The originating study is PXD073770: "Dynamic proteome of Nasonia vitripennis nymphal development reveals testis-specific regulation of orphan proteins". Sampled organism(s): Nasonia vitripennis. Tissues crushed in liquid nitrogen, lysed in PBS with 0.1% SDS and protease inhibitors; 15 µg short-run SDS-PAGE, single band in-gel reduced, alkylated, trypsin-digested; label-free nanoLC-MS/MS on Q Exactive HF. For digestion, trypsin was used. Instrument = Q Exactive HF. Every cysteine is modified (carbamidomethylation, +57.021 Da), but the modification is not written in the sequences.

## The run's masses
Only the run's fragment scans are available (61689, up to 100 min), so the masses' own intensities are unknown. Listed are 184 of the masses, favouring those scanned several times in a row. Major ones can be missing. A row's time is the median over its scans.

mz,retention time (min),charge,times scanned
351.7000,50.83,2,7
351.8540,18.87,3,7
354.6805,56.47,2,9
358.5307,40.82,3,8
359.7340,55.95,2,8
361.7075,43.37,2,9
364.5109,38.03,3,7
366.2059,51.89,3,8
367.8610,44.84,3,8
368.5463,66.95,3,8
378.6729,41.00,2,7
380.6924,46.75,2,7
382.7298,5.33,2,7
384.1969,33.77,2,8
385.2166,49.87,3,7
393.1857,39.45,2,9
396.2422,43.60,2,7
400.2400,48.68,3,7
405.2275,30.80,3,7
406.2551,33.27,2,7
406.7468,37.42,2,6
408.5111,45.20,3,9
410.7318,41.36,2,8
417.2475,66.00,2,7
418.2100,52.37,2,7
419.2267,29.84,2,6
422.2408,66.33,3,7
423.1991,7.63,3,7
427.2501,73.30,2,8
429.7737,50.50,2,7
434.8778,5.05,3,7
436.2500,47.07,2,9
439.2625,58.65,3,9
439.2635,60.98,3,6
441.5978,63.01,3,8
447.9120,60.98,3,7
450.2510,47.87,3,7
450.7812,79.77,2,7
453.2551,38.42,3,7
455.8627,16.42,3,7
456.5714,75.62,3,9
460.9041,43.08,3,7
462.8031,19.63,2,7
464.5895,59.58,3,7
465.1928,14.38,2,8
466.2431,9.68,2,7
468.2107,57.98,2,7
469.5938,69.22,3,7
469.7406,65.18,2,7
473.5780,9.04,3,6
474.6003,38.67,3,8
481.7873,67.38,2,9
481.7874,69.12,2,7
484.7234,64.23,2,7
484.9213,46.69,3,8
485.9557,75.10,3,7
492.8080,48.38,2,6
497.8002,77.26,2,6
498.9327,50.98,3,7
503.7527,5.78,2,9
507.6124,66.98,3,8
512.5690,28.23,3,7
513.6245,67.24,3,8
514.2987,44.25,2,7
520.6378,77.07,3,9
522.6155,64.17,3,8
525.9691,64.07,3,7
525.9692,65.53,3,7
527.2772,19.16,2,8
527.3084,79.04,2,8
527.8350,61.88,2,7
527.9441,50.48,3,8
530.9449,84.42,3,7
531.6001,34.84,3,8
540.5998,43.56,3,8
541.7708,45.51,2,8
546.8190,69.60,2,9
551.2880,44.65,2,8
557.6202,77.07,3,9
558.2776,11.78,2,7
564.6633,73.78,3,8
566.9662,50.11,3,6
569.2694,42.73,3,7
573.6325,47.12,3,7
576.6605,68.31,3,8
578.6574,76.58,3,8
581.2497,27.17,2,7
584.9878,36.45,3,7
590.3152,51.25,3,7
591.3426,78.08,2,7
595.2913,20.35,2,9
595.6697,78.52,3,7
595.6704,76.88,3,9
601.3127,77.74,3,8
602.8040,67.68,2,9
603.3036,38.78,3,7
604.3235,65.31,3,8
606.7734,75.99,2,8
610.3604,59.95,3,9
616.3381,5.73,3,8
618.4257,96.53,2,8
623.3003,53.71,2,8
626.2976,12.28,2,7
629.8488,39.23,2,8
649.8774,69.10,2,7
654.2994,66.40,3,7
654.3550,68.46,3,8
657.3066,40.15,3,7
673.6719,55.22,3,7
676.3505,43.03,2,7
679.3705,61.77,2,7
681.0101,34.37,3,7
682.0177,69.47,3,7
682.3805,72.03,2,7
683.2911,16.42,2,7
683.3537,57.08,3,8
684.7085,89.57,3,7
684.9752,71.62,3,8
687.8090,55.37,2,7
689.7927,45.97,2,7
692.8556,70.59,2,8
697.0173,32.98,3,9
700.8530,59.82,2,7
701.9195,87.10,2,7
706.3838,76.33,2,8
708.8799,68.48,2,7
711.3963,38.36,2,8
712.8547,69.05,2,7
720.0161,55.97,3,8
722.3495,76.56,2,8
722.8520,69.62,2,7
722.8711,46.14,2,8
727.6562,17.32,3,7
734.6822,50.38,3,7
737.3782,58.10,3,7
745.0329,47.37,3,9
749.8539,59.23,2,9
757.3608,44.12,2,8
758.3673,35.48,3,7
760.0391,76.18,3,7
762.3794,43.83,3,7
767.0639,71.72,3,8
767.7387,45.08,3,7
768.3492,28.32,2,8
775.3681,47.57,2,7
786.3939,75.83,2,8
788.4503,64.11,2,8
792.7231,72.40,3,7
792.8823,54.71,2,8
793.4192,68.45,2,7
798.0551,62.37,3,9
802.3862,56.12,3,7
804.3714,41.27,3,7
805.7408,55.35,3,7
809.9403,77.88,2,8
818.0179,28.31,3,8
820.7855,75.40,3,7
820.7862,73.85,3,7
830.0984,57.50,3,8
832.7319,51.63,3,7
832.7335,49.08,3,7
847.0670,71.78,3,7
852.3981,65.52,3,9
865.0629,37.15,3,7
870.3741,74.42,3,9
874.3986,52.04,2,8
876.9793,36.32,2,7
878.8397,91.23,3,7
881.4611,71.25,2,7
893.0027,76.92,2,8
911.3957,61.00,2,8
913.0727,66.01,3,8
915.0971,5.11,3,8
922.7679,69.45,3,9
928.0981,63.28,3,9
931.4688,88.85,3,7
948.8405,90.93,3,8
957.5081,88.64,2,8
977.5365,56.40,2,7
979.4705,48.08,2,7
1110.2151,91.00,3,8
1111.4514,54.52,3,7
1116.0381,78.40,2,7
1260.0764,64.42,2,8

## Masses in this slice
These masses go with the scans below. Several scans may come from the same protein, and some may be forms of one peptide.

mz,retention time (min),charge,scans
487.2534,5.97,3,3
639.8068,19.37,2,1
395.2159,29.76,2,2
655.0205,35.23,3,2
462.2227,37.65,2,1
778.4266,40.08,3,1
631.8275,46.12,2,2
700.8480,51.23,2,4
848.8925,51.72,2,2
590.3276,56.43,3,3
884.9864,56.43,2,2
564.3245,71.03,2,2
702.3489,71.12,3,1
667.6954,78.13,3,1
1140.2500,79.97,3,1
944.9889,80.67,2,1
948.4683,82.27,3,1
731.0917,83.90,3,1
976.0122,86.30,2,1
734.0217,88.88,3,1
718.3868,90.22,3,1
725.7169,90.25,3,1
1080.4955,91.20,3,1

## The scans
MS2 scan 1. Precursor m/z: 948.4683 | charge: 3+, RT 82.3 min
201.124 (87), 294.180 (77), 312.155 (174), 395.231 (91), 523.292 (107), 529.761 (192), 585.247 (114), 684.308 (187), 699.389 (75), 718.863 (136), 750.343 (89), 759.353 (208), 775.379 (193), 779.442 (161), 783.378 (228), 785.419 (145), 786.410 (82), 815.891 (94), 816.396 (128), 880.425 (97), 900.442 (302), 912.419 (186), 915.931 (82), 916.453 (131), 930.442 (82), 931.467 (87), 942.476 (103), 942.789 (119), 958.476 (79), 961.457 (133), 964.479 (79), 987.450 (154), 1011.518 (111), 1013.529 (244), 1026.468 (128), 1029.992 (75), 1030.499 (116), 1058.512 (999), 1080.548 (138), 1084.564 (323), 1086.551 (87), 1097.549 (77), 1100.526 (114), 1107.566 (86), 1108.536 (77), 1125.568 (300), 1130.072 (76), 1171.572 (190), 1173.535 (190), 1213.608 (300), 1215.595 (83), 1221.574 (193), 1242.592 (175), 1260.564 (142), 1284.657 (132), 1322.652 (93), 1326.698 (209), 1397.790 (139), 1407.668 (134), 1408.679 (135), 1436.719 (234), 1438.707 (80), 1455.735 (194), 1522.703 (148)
Assignments:
* 201.124 = b2
* 294.180 = y2
* 395.231 = y3
* 523.292 = y4
* 585.247 = b5
* 684.308 = b6
* 750.343 = b13-18^2
* 759.353 = b13^2
* 783.378 = b7
* 785.419 = y6
* 815.891 = b14^2
* 816.396 = b14^2 iso1
* 880.425 = b15^2
* 900.442 = y7
* 912.419 = b8
* 915.931 = b16^2
* 942.476 = precursor-18^3
* 942.789 = precursor-17^3
* 1013.529 = y8
* 1026.468 = b9
* 1029.992 = b18^2
* 1030.499 = b18^2 iso1
* 1080.548 = y18^2
* 1084.564 = y9
* 1130.072 = y19^2
* 1173.535 = b10
* 1213.608 = y10
* 1260.564 = b11
* 1326.698 = y11
* 1438.707 = y12-17
* 1455.735 = y12
Proposed sequence: SLCSHVVENFSKELEAIDYVQTFK 99%
Source protein: WH1 domain-containing protein (100116286, A0A7M7HCE1)

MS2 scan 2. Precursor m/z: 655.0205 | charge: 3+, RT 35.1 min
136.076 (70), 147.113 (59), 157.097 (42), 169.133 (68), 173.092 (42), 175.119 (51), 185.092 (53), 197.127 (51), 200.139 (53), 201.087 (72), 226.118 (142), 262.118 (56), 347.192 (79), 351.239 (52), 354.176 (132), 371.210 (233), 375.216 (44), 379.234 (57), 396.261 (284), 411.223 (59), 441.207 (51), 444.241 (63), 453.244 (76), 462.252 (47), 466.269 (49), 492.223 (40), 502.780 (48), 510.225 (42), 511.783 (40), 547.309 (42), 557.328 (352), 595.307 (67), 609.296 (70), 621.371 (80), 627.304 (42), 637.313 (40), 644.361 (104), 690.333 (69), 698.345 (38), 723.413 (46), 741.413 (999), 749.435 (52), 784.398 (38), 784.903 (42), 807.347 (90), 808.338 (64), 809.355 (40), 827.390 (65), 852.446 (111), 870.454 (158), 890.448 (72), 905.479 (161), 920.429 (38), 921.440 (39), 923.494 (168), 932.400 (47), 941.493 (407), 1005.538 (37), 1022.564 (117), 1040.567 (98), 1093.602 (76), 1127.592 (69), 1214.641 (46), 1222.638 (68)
Assignments:
* 147.113 = y1
* 157.097 = internal-PS-28
* 169.133 = internal-PV-28
* 173.092 = internal-AE-28
* 185.092 = internal-PS
* 197.127 = internal-PV
* 200.139 = b2
* 201.087 = internal-AE
* 226.118 = internal-PQ
* 347.192 = y3
* 354.176 = internal-PQQ
* 371.210 = y7^2
* 375.216 = b7^2
* 379.234 = b4-17
* 396.261 = b4
* 411.223 = internal-PLAE
* 441.207 = internal-PQQS
* 453.244 = b9-18^2
* 462.252 = b9^2
* 466.269 = internal-PSPLA
* 502.780 = b10-18^2
* 511.783 = b10^2
* 547.309 = b11^2
* 557.328 = y5
* 595.307 = internal-PSPLAE
* 621.371 = b6
* 644.361 = y6
* 741.413 = y7
* 749.435 = b7
* 784.398 = y15^2
* 784.903 = y15^2 iso1
* 852.446 = y8-18
* 870.454 = y8
* 905.479 = b9-18
* 923.494 = b9
* 941.493 = y9
* 1005.538 = b10-17
* 1022.564 = b10
* 1040.567 = y10
* 1093.602 = b11
* 1127.592 = y11
* 1222.638 = b12
Proposed sequence: KAPVPQQSSVAEPSPLAEK 99%
Source protein: Class II aldolase/adducin N-terminal domain-containing protein (A0A7M7QTU0)

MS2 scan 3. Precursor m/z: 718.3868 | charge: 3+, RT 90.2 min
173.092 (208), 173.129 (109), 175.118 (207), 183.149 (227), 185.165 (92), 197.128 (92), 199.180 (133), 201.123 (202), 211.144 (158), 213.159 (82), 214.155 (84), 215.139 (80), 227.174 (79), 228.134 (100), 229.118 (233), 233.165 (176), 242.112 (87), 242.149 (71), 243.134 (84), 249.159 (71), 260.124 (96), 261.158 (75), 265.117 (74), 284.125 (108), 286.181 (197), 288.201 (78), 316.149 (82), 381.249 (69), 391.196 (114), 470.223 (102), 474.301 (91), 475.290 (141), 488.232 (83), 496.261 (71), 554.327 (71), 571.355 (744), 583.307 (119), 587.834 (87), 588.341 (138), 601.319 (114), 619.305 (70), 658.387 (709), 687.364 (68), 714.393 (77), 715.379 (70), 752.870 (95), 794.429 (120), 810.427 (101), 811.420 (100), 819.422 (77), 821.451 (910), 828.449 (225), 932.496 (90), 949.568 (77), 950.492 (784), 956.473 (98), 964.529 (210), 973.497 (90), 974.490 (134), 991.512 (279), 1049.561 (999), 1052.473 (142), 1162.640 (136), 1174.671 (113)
Assignments:
* 173.092 = b2
* 173.129 = internal-SI-28
* 175.118 = y1
* 185.165 = internal-IV-28
* 199.180 = internal-IL-28
* 201.123 = internal-SI
* 213.159 = internal-IV
* 227.174 = internal-IL
* 228.134 = internal-LN
* 229.118 = internal-ID
* 242.112 = b3-18
* 260.124 = b3
* 286.181 = y5^2
* 288.201 = y2
* 316.149 = internal-SID
* 391.196 = internal-LNY
* 470.223 = b5-18
* 474.301 = y4
* 488.232 = b5
* 554.327 = y5-17
* 571.355 = y5
* 583.307 = b6-18
* 601.319 = b6
* 658.387 = y6
* 810.427 = b8-18
* 811.420 = b8-17
* 821.451 = y7
* 828.449 = b8
* 950.492 = y8
* 973.497 = b9-18
* 974.490 = b9-17
* 991.512 = b9
* 1049.561 = y9
* 1162.640 = y10
Proposed sequence: TASIDILNYIVEYSPSVIR 99%
Source protein: WH1 domain-containing protein (100116286, A0A7M7HCE1)

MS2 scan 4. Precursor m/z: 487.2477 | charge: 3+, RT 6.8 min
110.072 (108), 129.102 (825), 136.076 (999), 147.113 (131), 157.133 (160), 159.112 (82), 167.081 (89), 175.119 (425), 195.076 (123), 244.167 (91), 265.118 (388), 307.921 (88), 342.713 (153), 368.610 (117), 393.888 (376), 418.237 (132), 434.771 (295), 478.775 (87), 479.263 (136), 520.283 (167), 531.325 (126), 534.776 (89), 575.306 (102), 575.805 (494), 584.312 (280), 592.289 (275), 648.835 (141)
Assignments:
* 110.072 = imm(H)
* 136.076 = imm(Y)
* 175.119 = y1
* 265.118 = a2
* 418.237 = y3
* 520.283 = y8^2
* 531.325 = y4
* 575.306 = y9-18^2
* 575.805 = y9-17^2
* 584.312 = y9^2
* 648.835 = y10^2
Proposed sequence: YEQHQDKLKDR 95%
Source protein: WH1 domain-containing protein (100116286, A0A7M7HCE1)

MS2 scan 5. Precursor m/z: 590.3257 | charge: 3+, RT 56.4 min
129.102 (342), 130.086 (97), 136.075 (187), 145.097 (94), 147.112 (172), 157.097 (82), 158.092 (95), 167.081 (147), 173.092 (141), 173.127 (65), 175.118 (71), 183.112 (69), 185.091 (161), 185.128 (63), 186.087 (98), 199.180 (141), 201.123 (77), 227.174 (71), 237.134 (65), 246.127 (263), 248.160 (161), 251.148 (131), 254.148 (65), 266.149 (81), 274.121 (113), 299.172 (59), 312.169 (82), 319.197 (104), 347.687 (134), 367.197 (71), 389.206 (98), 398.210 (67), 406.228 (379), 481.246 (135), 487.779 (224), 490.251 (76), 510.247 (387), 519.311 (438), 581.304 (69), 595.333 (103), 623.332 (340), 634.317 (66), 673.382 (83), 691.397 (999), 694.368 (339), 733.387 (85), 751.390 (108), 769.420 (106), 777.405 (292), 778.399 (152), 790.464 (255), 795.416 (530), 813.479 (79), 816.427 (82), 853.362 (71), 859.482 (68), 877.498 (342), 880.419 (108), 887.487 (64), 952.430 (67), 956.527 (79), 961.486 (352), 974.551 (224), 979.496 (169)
Assignments:
* 129.102 = y1-18
* 130.086 = y1-17
* 145.097 = internal-AT-28
* 147.112 = y1
* 157.097 = internal-PS-28
* 167.081 = internal-PS-18
* 173.092 = internal-AT
* 173.127 = internal-VT-28
* 183.112 = internal-VT-18
* 185.091 = internal-PS
* 185.128 = internal-IA
* 201.123 = internal-VT
* 237.134 = internal-VH
* 246.127 = a2
* 248.160 = y2
* 251.148 = internal-HI
* 274.121 = b2
* 312.169 = b5^2
* 319.197 = y3
* 347.687 = b6^2
* 398.210 = b7^2
* 406.228 = y4
* 481.246 = b9-18^2
* 487.779 = y10^2
* 490.251 = b9^2
* 510.247 = b4
* 519.311 = y5
* 581.304 = b11-18^2
* 595.333 = a5
* 623.332 = b5
* 673.382 = y7-18
* 691.397 = y7
* 694.368 = b6
* 777.405 = b7-18
* 790.464 = y8
* 795.416 = b7
* 859.482 = y9-18
* 877.498 = y9
* 961.486 = b9-18
* 974.551 = y10
* 979.496 = b9
Proposed sequence: CIVHIATPSVTAISATK 99%
Source protein: Class II aldolase/adducin N-terminal domain-containing protein (A0A7M7QTU0)

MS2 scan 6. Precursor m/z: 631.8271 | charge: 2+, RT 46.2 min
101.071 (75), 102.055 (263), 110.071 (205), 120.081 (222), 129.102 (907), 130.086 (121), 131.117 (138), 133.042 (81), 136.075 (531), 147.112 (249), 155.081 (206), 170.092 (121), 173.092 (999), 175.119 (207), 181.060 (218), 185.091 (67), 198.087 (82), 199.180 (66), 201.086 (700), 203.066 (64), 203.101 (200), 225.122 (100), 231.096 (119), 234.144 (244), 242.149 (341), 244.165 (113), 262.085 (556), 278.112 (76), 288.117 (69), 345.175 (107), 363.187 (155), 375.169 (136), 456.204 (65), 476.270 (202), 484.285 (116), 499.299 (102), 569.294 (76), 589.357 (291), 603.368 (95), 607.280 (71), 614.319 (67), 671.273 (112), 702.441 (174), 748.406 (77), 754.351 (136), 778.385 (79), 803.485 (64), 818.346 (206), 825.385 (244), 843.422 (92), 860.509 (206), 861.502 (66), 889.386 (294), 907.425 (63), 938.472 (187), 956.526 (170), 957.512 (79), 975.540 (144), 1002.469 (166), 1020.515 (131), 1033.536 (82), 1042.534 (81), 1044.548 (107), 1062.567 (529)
Assignments:
* 102.055 = imm(E)
* 129.102 = y1-18
* 130.086 = y1-17
* 147.112 = y1
* 173.092 = a2
* 201.086 = b2
* 234.144 = y2
* 288.117 = b3
* 345.175 = y3-18
* 363.187 = y3
* 476.270 = y4
* 589.357 = y5
* 702.441 = y6
* 803.485 = y7
* 860.509 = y8
* 975.540 = y9
* 1044.548 = y10-18
* 1062.567 = y10
Proposed sequence: AESDGTILLESK 99%
Source protein: WH1 domain-containing protein (100116286, A0A7M7HCE1)
Probable second peptide in the scan: NM[Oxidation]IAFYDM[Oxidation]AR (2+, m/z 632.28): y1 175.119, b2 262.085, b3 375.169, y6 818.346, y7 889.386, y8 1002.469

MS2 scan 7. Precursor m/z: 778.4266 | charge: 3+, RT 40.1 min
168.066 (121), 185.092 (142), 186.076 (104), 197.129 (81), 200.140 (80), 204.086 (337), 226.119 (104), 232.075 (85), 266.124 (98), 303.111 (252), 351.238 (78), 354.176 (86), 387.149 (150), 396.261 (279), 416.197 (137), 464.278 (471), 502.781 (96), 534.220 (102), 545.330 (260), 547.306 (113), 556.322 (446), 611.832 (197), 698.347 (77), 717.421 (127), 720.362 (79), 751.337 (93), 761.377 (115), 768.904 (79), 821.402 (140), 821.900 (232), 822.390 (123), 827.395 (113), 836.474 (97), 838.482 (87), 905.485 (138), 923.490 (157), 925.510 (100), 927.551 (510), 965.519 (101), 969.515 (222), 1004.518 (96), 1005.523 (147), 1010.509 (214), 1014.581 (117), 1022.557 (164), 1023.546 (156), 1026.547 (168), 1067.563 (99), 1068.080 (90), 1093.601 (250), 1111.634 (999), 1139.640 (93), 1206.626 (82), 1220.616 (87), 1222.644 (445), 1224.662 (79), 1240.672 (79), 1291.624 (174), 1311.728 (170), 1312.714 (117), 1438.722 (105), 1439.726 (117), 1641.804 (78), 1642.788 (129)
Against scan 2, the neutral mass is about 370.22 Da heavier. Recurring here: scan 2's b2, b4, b9, b10, b11, b11^2 and b12. Shifted by that mass, divided by the ion's charge: scan 2's y3 to 717.421 (y6 here), y5 to 927.551 (y8 here), y6 to 1014.581 (y9 here), y7 to 1111.634 (y10 here), y7^2 to 556.322 (y10^2 here).
Assignments:
* 185.092 = internal-PS
* 197.129 = internal-PV
* 200.140 = b2
* 226.119 = internal-PQ
* 354.176 = internal-PQQ
* 396.261 = b4
* 464.278 = y8^2
* 502.781 = b10-18^2
* 547.306 = b11^2
* 556.322 = y10^2
* 611.832 = b12^2
* 717.421 = y6
* 836.474 = b8
* 905.485 = b9-18
* 923.490 = b9
* 927.551 = y8
* 969.515 = y18^2
* 1005.523 = b10-17
* 1014.581 = y9
* 1022.557 = b10
* 1067.563 = y20^2
* 1093.601 = b11
* 1111.634 = y10
* 1222.644 = b12
* 1240.672 = y11
* 1311.728 = y12
Proposed sequence: KAPVPQQSSVAEPSPLAEKLEK 90%
Source protein: Class II aldolase/adducin N-terminal domain-containing protein (A0A7M7QTU0)
Probable second peptide in the scan: CAALLTSHGVPVTTK (2+, m/z 777.92): b2 232.075, b3 303.111, b4 416.197, y5 545.330, y8 838.482, y9 925.510, b10 1010.509, y11 1139.640, b12 1206.626

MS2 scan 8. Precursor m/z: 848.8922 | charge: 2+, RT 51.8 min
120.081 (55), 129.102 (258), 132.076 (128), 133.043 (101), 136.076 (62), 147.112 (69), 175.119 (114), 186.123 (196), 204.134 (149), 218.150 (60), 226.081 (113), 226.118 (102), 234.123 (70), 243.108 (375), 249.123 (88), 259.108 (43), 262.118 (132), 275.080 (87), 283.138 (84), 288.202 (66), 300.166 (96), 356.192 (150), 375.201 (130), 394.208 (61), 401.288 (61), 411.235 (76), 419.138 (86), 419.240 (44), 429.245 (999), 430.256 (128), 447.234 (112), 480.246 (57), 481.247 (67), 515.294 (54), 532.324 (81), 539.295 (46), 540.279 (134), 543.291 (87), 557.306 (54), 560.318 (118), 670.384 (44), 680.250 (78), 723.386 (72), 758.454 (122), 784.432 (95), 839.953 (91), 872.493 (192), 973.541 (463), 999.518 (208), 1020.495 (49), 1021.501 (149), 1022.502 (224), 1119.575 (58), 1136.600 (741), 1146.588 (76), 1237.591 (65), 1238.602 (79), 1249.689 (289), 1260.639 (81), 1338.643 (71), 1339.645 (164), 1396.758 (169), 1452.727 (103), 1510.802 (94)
Assignments:
* 120.081 = imm(F)
* 129.102 = y1-18
* 133.043 = imm(C(cam))
* 147.112 = y1
* 186.123 = y2-18
* 204.134 = y2
* 249.123 = a2
* 259.108 = b2-18
* 283.138 = internal-PQG
* 356.192 = internal-QNL
* 411.235 = y4-18
* 419.138 = b3-18
* 429.245 = y4
* 540.279 = y5-17
* 557.306 = y5
* 670.384 = y6
* 680.250 = b5-18
* 784.432 = y7
* 999.518 = y9
* 1146.588 = y10
* 1260.639 = y11
Proposed sequence: EFCNFSQNLQPQGK 99%
Source protein: WH1 domain-containing protein (100116286, A0A7M7HCE1)

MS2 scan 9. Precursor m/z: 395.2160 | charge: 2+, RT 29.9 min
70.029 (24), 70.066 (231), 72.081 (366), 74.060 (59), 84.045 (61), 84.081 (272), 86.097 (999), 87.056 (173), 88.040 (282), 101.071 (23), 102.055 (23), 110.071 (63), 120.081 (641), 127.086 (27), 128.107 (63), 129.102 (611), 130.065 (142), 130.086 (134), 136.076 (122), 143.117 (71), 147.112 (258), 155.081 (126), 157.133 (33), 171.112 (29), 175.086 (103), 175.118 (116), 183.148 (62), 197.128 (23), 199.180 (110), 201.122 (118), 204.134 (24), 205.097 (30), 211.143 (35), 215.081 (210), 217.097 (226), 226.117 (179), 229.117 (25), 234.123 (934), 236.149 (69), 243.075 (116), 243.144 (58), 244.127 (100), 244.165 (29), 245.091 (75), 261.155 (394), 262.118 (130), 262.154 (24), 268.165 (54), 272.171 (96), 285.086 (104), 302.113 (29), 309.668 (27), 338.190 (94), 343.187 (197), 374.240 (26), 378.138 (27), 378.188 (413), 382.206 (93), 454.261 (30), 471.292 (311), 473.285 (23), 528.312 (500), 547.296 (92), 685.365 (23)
Assignments:
* 70.066 = imm(P)
* 84.081 = imm(K-17)
* 86.097 = imm(L/I)
* 87.056 = a1
* 120.081 = imm(F)
* 127.086 = internal-GP-28
* 129.102 = y1-18
* 130.086 = y1-17
* 147.112 = y1
* 155.081 = internal-GP
* 183.148 = internal-PI-28
* 205.097 = internal-FG
* 211.143 = internal-PI
* 234.123 = a2
* 236.149 = y4^2
* 243.144 = y2-18
* 244.127 = y2-17
* 245.091 = b2-17
* 261.155 = y2
* 262.118 = b2
* 268.165 = internal-GPI
* 302.113 = b3-17
* 338.190 = y6^2
* 374.240 = y3
* 382.206 = internal-GPIN
* 454.261 = y4-17
* 471.292 = y4
* 528.312 = y5
Proposed sequence: NFGPINK 99%
Source protein: Class II aldolase/adducin N-terminal domain-containing protein (A0A7M7QTU0)

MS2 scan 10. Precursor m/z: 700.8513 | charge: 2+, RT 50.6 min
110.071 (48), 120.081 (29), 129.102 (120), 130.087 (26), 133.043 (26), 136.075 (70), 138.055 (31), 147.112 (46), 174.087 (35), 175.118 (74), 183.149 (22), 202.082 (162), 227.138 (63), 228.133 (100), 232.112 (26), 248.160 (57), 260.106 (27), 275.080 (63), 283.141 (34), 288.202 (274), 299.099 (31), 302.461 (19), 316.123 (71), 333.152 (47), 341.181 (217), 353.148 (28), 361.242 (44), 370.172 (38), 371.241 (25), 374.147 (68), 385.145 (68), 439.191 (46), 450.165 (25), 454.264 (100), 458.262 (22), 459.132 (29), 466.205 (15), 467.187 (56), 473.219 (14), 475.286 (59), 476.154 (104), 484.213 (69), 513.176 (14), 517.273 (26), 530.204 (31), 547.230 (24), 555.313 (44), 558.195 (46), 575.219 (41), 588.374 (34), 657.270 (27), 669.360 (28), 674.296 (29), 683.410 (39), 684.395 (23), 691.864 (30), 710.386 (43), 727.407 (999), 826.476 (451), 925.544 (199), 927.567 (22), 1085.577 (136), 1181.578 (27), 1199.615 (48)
Assignments:
* 133.043 = imm(C(cam))
* 174.087 = a2
* 175.118 = y1
* 202.082 = b2
* 228.133 = internal-IN
* 232.112 = internal-CV-28
* 260.106 = internal-CV
* 275.080 = internal-NC
* 288.202 = y2
* 299.099 = b3-17
* 316.123 = b3
* 374.147 = internal-NCV
* 459.132 = b4-17
* 473.219 = internal-NCVV
* 476.154 = b4
* 517.273 = y4
* 547.230 = a5
* 558.195 = b5-17
* 575.219 = b5
* 657.270 = b6-17
* 674.296 = b6
* 710.386 = y6-17
* 727.407 = y6
* 826.476 = y7
* 925.544 = y8
* 1085.577 = y9
* 1199.615 = y10
Proposed sequence: NSNCVVPINDIR 99%
Source protein: Class II aldolase/adducin N-terminal domain-containing protein (A0A7M7QTU0)

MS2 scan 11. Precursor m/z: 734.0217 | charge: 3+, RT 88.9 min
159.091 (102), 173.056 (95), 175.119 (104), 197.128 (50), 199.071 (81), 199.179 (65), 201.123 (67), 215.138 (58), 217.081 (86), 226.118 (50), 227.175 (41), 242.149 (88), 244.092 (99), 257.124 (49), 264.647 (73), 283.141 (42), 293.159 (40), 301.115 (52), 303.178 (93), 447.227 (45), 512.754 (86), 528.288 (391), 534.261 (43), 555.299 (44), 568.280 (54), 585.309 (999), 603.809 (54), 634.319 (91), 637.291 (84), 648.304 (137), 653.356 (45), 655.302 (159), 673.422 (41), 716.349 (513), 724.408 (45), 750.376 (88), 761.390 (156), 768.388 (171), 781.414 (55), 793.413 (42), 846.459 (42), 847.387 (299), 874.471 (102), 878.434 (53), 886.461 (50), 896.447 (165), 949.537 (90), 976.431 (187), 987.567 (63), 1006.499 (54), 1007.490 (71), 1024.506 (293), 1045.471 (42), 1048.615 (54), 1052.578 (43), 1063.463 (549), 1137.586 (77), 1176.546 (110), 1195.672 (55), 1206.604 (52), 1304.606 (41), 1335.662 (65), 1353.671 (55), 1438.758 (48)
Assignments:
* 173.056 = b2
* 175.119 = y1
* 199.071 = internal-SE-18
* 199.179 = internal-LL-28
* 201.123 = internal-IS
* 217.081 = internal-SE
* 226.118 = internal-PQ
* 227.175 = internal-LL
* 242.149 = internal-LQ
* 244.092 = b3
* 257.124 = internal-QQ
* 264.647 = y5^2
* 283.141 = internal-GPQ
* 293.159 = y6^2
* 301.115 = b4
* 303.178 = y3
* 528.288 = y5
* 568.280 = y6-17
* 585.309 = y6
* 637.291 = b8-18
* 655.302 = b8
* 716.349 = y7
* 750.376 = b9-18
* 768.388 = b9
* 847.387 = y8
* 878.434 = b10-18
* 896.447 = b10
* 976.431 = y9
* 1006.499 = b11-18
* 1024.506 = b11
* 1063.463 = y10
* 1137.586 = b12
* 1176.546 = y11
* 1206.604 = b13-18
* 1304.606 = y12
* 1335.662 = b14-18
* 1353.671 = b14
Proposed sequence: DGAGPSGLLQQISEMMGPQGAR 99%
Source protein: Class II aldolase/adducin N-terminal domain-containing protein (A0A7M7QTU0)

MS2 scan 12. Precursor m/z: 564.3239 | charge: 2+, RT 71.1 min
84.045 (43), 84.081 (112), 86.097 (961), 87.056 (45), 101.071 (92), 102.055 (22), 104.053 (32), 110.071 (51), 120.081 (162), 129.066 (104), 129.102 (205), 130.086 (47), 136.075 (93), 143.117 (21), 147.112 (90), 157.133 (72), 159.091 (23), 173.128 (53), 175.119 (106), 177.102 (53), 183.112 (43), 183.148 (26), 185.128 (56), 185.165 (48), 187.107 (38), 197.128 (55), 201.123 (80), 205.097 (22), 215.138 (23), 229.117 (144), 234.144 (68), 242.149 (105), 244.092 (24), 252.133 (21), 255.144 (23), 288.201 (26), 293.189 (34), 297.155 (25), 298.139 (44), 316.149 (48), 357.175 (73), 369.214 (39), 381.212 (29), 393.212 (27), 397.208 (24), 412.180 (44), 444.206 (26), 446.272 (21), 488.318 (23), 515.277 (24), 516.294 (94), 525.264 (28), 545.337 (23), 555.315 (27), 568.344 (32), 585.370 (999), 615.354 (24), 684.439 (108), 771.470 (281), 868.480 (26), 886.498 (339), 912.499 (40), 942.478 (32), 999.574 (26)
Assignments:
* 86.097 = imm(L/I)
* 101.071 = a2
* 129.066 = b2
* 157.133 = internal-AL-28
* 173.128 = internal-SI-28
* 175.119 = y1
* 183.112 = internal-SI-18
* 185.128 = internal-AL
* 187.107 = internal-SV
* 197.128 = internal-VP
* 201.123 = internal-SI
* 229.117 = internal-LD
* 242.149 = b3
* 288.201 = y2
* 293.189 = y5^2
* 298.139 = internal-LDS-18
* 316.149 = internal-LDS
* 357.175 = b4
* 444.206 = b5
* 488.318 = y4
* 525.264 = b6-18
* 555.315 = precursor-18^2
* 568.344 = y5-17
* 585.370 = y5
* 684.439 = y6
* 771.470 = y7
* 868.480 = y8-18
* 886.498 = y8
* 999.574 = y9
Proposed sequence: GALDSVPSILR 99%
Source protein: WH1 domain-containing protein (100116286, A0A7M7HCE1)

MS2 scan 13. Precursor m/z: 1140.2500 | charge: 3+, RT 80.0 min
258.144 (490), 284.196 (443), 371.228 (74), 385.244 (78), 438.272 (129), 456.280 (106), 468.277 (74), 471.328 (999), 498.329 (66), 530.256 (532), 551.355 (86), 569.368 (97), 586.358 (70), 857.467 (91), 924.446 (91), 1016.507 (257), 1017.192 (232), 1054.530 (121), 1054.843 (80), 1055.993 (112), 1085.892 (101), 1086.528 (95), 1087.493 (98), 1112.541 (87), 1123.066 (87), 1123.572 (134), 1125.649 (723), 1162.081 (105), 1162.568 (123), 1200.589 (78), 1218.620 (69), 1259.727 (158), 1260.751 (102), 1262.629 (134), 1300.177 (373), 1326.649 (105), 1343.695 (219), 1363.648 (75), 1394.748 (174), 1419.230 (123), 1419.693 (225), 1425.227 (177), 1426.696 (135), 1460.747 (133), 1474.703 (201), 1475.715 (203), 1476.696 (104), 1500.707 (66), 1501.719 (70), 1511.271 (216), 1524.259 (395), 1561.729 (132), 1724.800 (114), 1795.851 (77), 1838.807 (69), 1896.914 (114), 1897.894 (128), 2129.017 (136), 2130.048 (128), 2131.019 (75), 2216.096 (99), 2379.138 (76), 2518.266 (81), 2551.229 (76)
Assignments:
* 258.144 = b3
* 284.196 = internal-GIL
* 371.228 = b4
* 468.277 = b5
* 530.256 = y4
* 1055.993 = y19^2
* 1087.493 = y10
* 1112.541 = y20^2
* 1162.081 = y21^2
* 1200.589 = y11
* 1218.620 = y22^2
* 1326.649 = y24^2
* 1363.648 = y12
* 1475.715 = y27^2
* 1500.707 = y13
* 1501.719 = y13 iso1
* 1524.259 = y28^2
Proposed sequence: SGILPLGQESIVIGEVSTHHYISGANLDPEER at M+1 90%
Source protein: Class II aldolase/adducin N-terminal domain-containing protein (A0A7M7QTU0)

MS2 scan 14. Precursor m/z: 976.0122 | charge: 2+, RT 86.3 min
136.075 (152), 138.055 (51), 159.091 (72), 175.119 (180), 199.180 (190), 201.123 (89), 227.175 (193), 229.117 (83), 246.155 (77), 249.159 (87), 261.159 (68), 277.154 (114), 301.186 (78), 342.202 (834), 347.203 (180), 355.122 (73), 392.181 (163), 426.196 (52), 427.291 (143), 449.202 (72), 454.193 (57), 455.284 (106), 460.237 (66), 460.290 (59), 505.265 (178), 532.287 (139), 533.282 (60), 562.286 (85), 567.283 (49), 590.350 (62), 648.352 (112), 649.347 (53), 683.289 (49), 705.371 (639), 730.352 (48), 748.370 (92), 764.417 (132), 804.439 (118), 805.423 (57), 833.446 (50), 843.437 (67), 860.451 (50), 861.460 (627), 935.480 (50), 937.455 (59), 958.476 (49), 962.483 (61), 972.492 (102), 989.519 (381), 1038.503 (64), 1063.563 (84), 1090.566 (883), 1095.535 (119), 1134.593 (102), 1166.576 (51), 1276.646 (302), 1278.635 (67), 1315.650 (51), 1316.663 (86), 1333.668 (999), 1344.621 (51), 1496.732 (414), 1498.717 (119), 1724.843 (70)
Assignments:
* 136.075 = imm(Y)
* 159.091 = imm(W)
* 175.119 = y1
* 199.180 = a2
* 201.123 = internal-LD-28
* 227.175 = b2
* 229.117 = internal-LD
* 246.155 = y2
* 249.159 = internal-LY-28
* 277.154 = internal-LY
* 342.202 = b3
* 347.203 = y3
* 392.181 = internal-DLY
* 427.291 = a4
* 449.202 = internal-DLYG
* 455.284 = b4
* 460.290 = y4
* 505.265 = internal-LDLY
* 648.352 = y6
* 705.371 = y7
* 804.439 = y8
* 843.437 = b7-18
* 972.492 = y10-17
* 989.519 = y10
* 1090.566 = b9
* 1276.646 = y12
* 1315.650 = y13-18
* 1333.668 = y13
* 1496.732 = y14
* 1724.843 = y16
Proposed sequence: LLDLYGWTQGVGGMITAR 99%
Source protein: Class II aldolase/adducin N-terminal domain-containing protein (A0A7M7QTU0)

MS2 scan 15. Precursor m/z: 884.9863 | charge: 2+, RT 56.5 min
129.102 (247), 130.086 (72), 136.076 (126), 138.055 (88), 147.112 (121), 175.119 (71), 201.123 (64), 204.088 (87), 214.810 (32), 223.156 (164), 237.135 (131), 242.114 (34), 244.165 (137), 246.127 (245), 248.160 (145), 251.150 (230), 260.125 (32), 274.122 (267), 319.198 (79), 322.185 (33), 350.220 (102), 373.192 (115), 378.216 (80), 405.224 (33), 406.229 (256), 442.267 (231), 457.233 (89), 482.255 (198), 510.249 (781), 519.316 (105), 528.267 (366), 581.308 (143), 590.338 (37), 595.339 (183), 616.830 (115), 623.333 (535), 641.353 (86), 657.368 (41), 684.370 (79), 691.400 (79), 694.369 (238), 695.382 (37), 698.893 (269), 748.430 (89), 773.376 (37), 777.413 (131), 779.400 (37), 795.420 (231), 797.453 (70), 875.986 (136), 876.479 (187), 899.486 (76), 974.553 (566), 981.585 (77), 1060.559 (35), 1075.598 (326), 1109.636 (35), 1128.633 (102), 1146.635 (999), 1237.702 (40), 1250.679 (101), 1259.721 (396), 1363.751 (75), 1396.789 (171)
The same neutral mass as scan 5, at another charge and at about the same time. Shared peaks include that scan's b7, y1, y2, y3, y4, y5, y7 and y10.
Assignments:
* 129.102 = y1-18
* 130.086 = y1-17
* 147.112 = y1
* 201.123 = internal-VT
* 223.156 = internal-HI-28
* 237.135 = internal-VH
* 242.114 = internal-SAT-18
* 246.127 = a2
* 248.160 = y2
* 251.150 = internal-HI
* 260.125 = internal-SAT
* 274.122 = b2
* 319.198 = y3
* 322.185 = internal-HIA
* 350.220 = internal-IVH
* 373.192 = b3
* 406.229 = y4
* 482.255 = a4
* 510.249 = b4
* 519.316 = y5
* 581.308 = b11-18^2
* 595.339 = a5
* 616.830 = b12-18^2
* 623.333 = b5
* 691.400 = y7
* 694.369 = b6
* 698.893 = y14^2
* 748.430 = y15^2
* 777.413 = b7-18
* 795.420 = b7
* 875.986 = precursor-18^2
* 876.479 = precursor-17^2
* 974.553 = y10
* 1060.559 = b10-18
* 1075.598 = y11
* 1128.633 = y12-18
* 1146.635 = y12
* 1259.721 = y13
* 1363.751 = b13
* 1396.789 = y14
Proposed sequence: CIVHIATPSVTAISATK 99%
Source protein: Class II aldolase/adducin N-terminal domain-containing protein (A0A7M7QTU0)

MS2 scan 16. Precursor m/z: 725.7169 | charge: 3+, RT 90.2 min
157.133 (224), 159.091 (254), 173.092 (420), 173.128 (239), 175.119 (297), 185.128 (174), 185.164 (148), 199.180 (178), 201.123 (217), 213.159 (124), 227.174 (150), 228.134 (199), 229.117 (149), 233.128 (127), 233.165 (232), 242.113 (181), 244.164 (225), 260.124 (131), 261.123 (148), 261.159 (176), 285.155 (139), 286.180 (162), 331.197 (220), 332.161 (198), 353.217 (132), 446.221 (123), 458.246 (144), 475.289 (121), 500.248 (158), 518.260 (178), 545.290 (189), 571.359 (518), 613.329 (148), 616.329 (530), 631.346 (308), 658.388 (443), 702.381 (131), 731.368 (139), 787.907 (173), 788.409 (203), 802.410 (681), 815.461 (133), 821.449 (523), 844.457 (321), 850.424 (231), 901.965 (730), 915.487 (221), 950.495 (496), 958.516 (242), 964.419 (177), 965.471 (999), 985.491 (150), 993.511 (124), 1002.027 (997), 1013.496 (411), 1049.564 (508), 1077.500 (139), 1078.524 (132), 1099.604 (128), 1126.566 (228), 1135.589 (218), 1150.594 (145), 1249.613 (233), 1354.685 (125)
Assignments: no assignments
Proposed sequence: no peptide assigned

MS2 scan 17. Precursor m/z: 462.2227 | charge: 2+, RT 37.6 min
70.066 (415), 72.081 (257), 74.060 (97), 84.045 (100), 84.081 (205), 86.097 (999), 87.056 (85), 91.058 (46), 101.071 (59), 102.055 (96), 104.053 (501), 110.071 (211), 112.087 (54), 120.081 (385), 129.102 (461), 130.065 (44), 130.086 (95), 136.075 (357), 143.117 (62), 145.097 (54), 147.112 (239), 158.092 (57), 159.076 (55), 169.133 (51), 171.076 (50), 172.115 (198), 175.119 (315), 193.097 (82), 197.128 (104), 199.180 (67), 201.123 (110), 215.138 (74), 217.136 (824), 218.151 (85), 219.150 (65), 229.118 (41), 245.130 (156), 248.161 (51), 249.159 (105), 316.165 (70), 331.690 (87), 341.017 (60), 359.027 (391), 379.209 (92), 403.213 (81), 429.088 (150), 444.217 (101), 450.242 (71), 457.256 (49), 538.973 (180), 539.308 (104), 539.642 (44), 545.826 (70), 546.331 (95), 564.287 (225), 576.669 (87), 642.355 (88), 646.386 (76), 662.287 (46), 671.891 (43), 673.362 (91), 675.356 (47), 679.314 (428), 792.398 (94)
Assignments:
* 86.097 = imm(L/I)
* 87.056 = imm(N)
* 104.053 = imm(M)
* 112.087 = imm(R-17)
* 120.081 = imm(F)
* 158.092 = y1-17
* 175.119 = y1
* 201.123 = internal-LD-28
* 217.136 = a2
* 229.118 = internal-LD
* 245.130 = b2
* 379.209 = y3
* 450.242 = y4
* 564.287 = y5
* 662.287 = y6-17
* 679.314 = y6
* 792.398 = y7
Proposed sequence: MLDNAGFR 99%
Source protein: Class II aldolase/adducin N-terminal domain-containing protein (A0A7M7QTU0)

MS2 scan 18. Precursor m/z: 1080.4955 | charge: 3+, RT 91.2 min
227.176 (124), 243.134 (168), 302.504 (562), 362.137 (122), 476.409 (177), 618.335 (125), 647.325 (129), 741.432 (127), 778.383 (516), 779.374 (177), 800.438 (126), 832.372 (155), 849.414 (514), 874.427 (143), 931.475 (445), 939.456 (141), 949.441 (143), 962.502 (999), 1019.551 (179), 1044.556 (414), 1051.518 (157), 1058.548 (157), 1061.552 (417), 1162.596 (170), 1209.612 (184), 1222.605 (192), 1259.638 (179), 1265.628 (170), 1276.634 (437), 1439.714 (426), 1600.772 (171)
Assignments:
* 618.335 = y5
* 778.383 = y6
* 832.372 = y7-17
* 849.414 = y7
* 962.502 = y8
* 1044.556 = y9-17
* 1061.552 = y9
* 1162.596 = y10
* 1259.638 = y11-17
* 1276.634 = y11
* 1439.714 = y12
Proposed sequence: GALCCGETVEEAFYNVYNTVLACETQLK 90%
Source protein: Class II aldolase/adducin N-terminal domain-containing protein (A0A7M7QTU0)

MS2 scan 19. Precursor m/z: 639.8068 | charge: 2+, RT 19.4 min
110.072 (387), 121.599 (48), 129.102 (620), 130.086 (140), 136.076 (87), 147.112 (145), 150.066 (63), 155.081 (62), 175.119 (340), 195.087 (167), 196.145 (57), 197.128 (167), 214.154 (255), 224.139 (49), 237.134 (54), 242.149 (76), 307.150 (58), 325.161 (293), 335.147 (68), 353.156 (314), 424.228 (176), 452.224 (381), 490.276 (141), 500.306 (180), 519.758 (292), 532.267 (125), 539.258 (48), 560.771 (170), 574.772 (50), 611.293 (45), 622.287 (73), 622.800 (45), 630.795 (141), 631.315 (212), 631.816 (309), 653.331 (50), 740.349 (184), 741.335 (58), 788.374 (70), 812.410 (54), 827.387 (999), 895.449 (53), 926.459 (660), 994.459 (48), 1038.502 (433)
Assignments:
* 110.072 = imm(H)
* 136.076 = imm(Y)
* 175.119 = y1
* 195.087 = internal-GH
* 237.134 = internal-HV
* 325.161 = a4
* 335.147 = b4-18
* 353.156 = b4
* 424.228 = a5
* 452.224 = b5
* 532.267 = y9^2
* 539.258 = b6
* 560.771 = y10^2
* 611.293 = y11^2
* 630.795 = precursor-18^2
* 653.331 = y5
* 740.349 = y6
* 827.387 = y7
* 926.459 = y8
Proposed sequence: GTGHVSSSYIDR 99%
Source protein: WH1 domain-containing protein (100116286, A0A7M7HCE1)

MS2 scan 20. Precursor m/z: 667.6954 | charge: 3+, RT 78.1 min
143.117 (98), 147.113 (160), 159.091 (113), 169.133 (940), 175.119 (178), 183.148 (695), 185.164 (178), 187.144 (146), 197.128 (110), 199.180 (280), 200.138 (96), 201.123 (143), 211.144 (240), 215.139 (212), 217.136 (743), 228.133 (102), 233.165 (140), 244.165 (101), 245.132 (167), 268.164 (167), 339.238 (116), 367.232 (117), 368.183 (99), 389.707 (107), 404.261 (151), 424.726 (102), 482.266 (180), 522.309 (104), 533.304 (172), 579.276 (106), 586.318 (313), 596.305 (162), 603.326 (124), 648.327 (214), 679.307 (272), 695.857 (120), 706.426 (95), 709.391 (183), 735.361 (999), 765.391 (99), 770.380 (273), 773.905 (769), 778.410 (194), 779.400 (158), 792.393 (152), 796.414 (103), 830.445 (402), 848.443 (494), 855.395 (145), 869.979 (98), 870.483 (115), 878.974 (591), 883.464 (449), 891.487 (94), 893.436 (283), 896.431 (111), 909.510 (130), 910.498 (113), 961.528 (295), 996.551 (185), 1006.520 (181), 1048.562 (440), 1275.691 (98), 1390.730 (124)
Assignments:
* 147.113 = y1
* 183.148 = internal-PL-28
* 200.138 = internal-NL-28
* 201.123 = internal-LS
* 211.144 = internal-PL
* 217.136 = a2
* 228.133 = internal-NL
* 245.132 = b2
* 268.164 = internal-PLG
* 367.232 = internal-PLGV
* 368.183 = y6^2
* 404.261 = y3
* 424.726 = y7^2
* 533.304 = y4
* 586.318 = y16^3
* 596.305 = internal-PLGVDN
* 648.327 = y5
* 695.857 = y12^2
* 735.361 = y6
* 765.391 = y14-17^2
* 773.905 = y14^2
* 830.445 = y15^2
* 848.443 = y7
* 878.974 = y16^2
* 961.528 = y8
* 1048.562 = y9
* 1275.691 = y11
Proposed sequence: LMPLGVDNLSLISDETRK 99%
Source protein: Class II aldolase/adducin N-terminal domain-containing protein (A0A7M7QTU0)

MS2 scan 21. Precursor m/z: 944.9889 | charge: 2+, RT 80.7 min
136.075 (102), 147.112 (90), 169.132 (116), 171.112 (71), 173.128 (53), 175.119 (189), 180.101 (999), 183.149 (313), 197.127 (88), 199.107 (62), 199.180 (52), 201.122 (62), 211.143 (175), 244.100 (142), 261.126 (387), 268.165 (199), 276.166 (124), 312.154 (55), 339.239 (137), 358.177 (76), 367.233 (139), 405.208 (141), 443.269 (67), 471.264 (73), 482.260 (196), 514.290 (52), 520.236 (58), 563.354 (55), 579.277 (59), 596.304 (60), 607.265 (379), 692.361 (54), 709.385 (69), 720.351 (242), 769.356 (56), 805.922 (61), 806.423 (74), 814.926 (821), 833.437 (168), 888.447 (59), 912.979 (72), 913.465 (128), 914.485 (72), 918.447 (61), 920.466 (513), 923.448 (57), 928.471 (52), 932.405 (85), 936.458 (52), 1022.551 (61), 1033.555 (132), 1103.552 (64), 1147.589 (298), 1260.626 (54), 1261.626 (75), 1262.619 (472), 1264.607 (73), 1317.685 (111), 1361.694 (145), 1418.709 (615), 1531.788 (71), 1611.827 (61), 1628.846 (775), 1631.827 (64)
Assignments:
* 171.112 = internal-LG
* 173.128 = internal-LS-28
* 175.119 = y1
* 183.149 = internal-PL-28
* 197.127 = b2-64
* 201.122 = internal-LS
* 211.143 = internal-PL
* 261.126 = b2
* 268.165 = internal-PLG
* 276.166 = y2
* 358.177 = b3
* 367.233 = internal-PLGV
* 405.208 = y3
* 443.269 = a4
* 471.264 = b4
* 482.260 = internal-PLGVD
* 520.236 = y4
* 563.354 = b6-64
* 596.304 = internal-PLGVDN
* 607.265 = y5
* 720.351 = y6
* 805.922 = y15-18^2
* 806.423 = y15-18^2 iso1
* 814.926 = y15^2
* 833.437 = y7
* 888.447 = y16^2
* 920.466 = y8
* 1033.555 = y9
* 1147.589 = y10
* 1262.619 = y11
* 1361.694 = y12
* 1418.709 = y13
* 1531.788 = y14
* 1611.827 = y15-17
* 1628.846 = y15
Proposed sequence: LM[Oxidation]PLGVDNLSLISDETR 99%
Source protein: Class II aldolase/adducin N-terminal domain-containing protein (A0A7M7QTU0)

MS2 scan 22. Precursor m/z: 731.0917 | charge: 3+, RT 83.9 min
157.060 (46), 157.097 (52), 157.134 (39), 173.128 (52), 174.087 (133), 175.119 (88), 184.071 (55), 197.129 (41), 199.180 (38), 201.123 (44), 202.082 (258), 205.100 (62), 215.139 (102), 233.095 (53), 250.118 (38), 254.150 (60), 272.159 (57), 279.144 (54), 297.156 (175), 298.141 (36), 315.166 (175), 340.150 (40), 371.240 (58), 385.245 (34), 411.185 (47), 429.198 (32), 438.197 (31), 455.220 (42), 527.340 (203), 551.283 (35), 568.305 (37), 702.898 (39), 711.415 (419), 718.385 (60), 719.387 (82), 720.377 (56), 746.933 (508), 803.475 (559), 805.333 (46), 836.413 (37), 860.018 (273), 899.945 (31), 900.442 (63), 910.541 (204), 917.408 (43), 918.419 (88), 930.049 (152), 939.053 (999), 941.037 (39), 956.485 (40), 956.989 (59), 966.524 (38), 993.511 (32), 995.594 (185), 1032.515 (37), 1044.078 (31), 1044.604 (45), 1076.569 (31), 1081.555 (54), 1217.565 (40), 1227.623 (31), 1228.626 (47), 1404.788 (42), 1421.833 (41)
Assignments:
* 173.128 = internal-SI-28
* 174.087 = a2
* 175.119 = y1
* 184.071 = b2-18
* 197.129 = internal-PV
* 201.123 = internal-SI
* 202.082 = b2
* 215.139 = internal-TL
* 254.150 = internal-IGT-18
* 272.159 = internal-IGT
* 297.156 = b3-18
* 298.141 = b3-17
* 315.166 = b3
* 371.240 = y3
* 385.245 = internal-IGTL
* 455.220 = b5-18
* 527.340 = y4
* 568.305 = b6-18
* 702.898 = y13-17^2
* 711.415 = y13^2
* 746.933 = y14^2
* 803.475 = y15^2
* 860.018 = y16^2
* 910.541 = y17^2
* 930.049 = y18-18^2
* 939.053 = y18^2
* 995.594 = y19^2
* 1404.788 = y13-17
* 1421.833 = y13
Proposed sequence: NSIGTLIAPLLANTIGDRPVR 99%
Source protein: WH1 domain-containing protein (100116286, A0A7M7HCE1)

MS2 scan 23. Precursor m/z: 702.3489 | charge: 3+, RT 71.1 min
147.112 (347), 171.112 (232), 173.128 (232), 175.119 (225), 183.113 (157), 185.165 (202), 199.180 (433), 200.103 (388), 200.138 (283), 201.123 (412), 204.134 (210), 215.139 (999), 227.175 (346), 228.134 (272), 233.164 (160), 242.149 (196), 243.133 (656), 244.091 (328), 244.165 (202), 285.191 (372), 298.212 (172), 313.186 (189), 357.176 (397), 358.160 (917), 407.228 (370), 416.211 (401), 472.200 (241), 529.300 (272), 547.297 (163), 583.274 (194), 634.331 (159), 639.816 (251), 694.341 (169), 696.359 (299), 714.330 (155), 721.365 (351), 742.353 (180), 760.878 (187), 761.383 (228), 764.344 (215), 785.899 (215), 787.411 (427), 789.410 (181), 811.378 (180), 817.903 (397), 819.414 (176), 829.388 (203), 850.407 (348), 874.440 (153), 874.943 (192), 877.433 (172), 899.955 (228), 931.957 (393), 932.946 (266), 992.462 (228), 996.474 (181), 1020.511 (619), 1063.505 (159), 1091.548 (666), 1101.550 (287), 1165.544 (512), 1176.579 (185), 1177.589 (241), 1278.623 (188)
Assignments:
* 147.112 = y1
* 215.139 = a2
* 243.133 = b2
* 357.176 = internal-INE
* 358.160 = b3
* 472.200 = internal-EDIN
* 547.297 = y4
* 583.274 = y10^2
* 634.331 = y5
* 639.816 = y11^2
* 696.359 = y12^2
* 714.330 = b6
* 721.365 = y6
* 760.878 = y13^2
* 761.383 = y13^2 iso1
* 785.899 = y14-64^2
* 817.903 = y14^2
* 874.440 = y15^2
* 874.943 = y15^2 iso1
* 899.955 = y16-64^2
* 931.957 = y16^2
* 996.474 = y17^2
* 1101.550 = y10-64
* 1165.544 = y10
* 1278.623 = y11
Proposed sequence: LEDINELIGNCLSSPM[Oxidation]RK 99%
Source protein: WH1 domain-containing protein (100116286, A0A7M7HCE1)
Probable second peptide in the scan: AAGLAGIEQWPYK (2+, m/z 702.37): b3 200.103, b4 313.186, y3 407.228, y6 850.407, y8 1020.511, y9 1091.548

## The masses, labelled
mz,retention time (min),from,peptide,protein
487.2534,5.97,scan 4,YEQHQDKLKDR,WH1 domain-containing protein (A0A7M7HCE1)
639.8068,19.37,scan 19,GTGHVSSSYIDR,WH1 domain-containing protein (A0A7M7HCE1)
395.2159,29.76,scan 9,NFGPINK,Class II aldolase/adducin N-terminal domain-containing protein (A0A7M7QTU0)
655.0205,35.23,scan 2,KAPVPQQSSVAEPSPLAEK,Class II aldolase/adducin N-terminal domain-containing protein (A0A7M7QTU0)
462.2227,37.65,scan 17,MLDNAGFR,Class II aldolase/adducin N-terminal domain-containing protein (A0A7M7QTU0)
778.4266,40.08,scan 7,KAPVPQQSSVAEPSPLAEKLEK,Class II aldolase/adducin N-terminal domain-containing protein (A0A7M7QTU0)
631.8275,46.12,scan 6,AESDGTILLESK,WH1 domain-containing protein (A0A7M7HCE1)
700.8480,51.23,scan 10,NSNCVVPINDIR,Class II aldolase/adducin N-terminal domain-containing protein (A0A7M7QTU0)
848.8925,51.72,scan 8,EFCNFSQNLQPQGK,WH1 domain-containing protein (A0A7M7HCE1)
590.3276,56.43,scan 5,CIVHIATPSVTAISATK,Class II aldolase/adducin N-terminal domain-containing protein (A0A7M7QTU0)
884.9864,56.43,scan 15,CIVHIATPSVTAISATK,Class II aldolase/adducin N-terminal domain-containing protein (A0A7M7QTU0)
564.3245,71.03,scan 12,GALDSVPSILR,WH1 domain-containing protein (A0A7M7HCE1)
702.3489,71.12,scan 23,LEDINELIGNCLSSPM[Oxidation]RK,WH1 domain-containing protein (A0A7M7HCE1)
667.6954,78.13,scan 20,LMPLGVDNLSLISDETRK,Class II aldolase/adducin N-terminal domain-containing protein (A0A7M7QTU0)
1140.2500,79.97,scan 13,SGILPLGQESIVIGEVSTHHYISGANLDPEER at M+1,Class II aldolase/adducin N-terminal domain-containing protein (A0A7M7QTU0)
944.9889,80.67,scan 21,LM[Oxidation]PLGVDNLSLISDETR,Class II aldolase/adducin N-terminal domain-containing protein (A0A7M7QTU0)
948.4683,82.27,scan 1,SLCSHVVENFSKELEAIDYVQTFK,WH1 domain-containing protein (A0A7M7HCE1)
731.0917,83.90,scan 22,NSIGTLIAPLLANTIGDRPVR,WH1 domain-containing protein (A0A7M7HCE1)
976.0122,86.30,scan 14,LLDLYGWTQGVGGMITAR,Class II aldolase/adducin N-terminal domain-containing protein (A0A7M7QTU0)
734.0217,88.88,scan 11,DGAGPSGLLQQISEMMGPQGAR,Class II aldolase/adducin N-terminal domain-containing protein (A0A7M7QTU0)
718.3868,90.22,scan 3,TASIDILNYIVEYSPSVIR,WH1 domain-containing protein (A0A7M7HCE1)
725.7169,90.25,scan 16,unknown,-
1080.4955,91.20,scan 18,GALCCGETVEEAFYNVYNTVLACETQLK,Class II aldolase/adducin N-terminal domain-containing protein (A0A7M7QTU0)

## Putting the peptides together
- Scans 1, 3, 4, 6, 8, 12, 19, 22 and 23: 9 peptides of WH1 domain-containing protein (100116286, A0A7M7HCE1). These scans cover residues 23-34, 44-55, 142-159, 339-352, 381-399, 469-489, 604-627, 633-643 and 646-656 of its 843 residues.
- Scans 2, 5, 7, 9, 10, 11, 13, 14, 15, 17, 18, 20 and 21: 12 peptides of Class II aldolase/adducin N-terminal domain-containing protein (A0A7M7QTU0). These scans cover residues 111-132, 140-151, 175-192, 256-304, 310-316, 324-369, 377-398 and 413-420 of its 828 residues.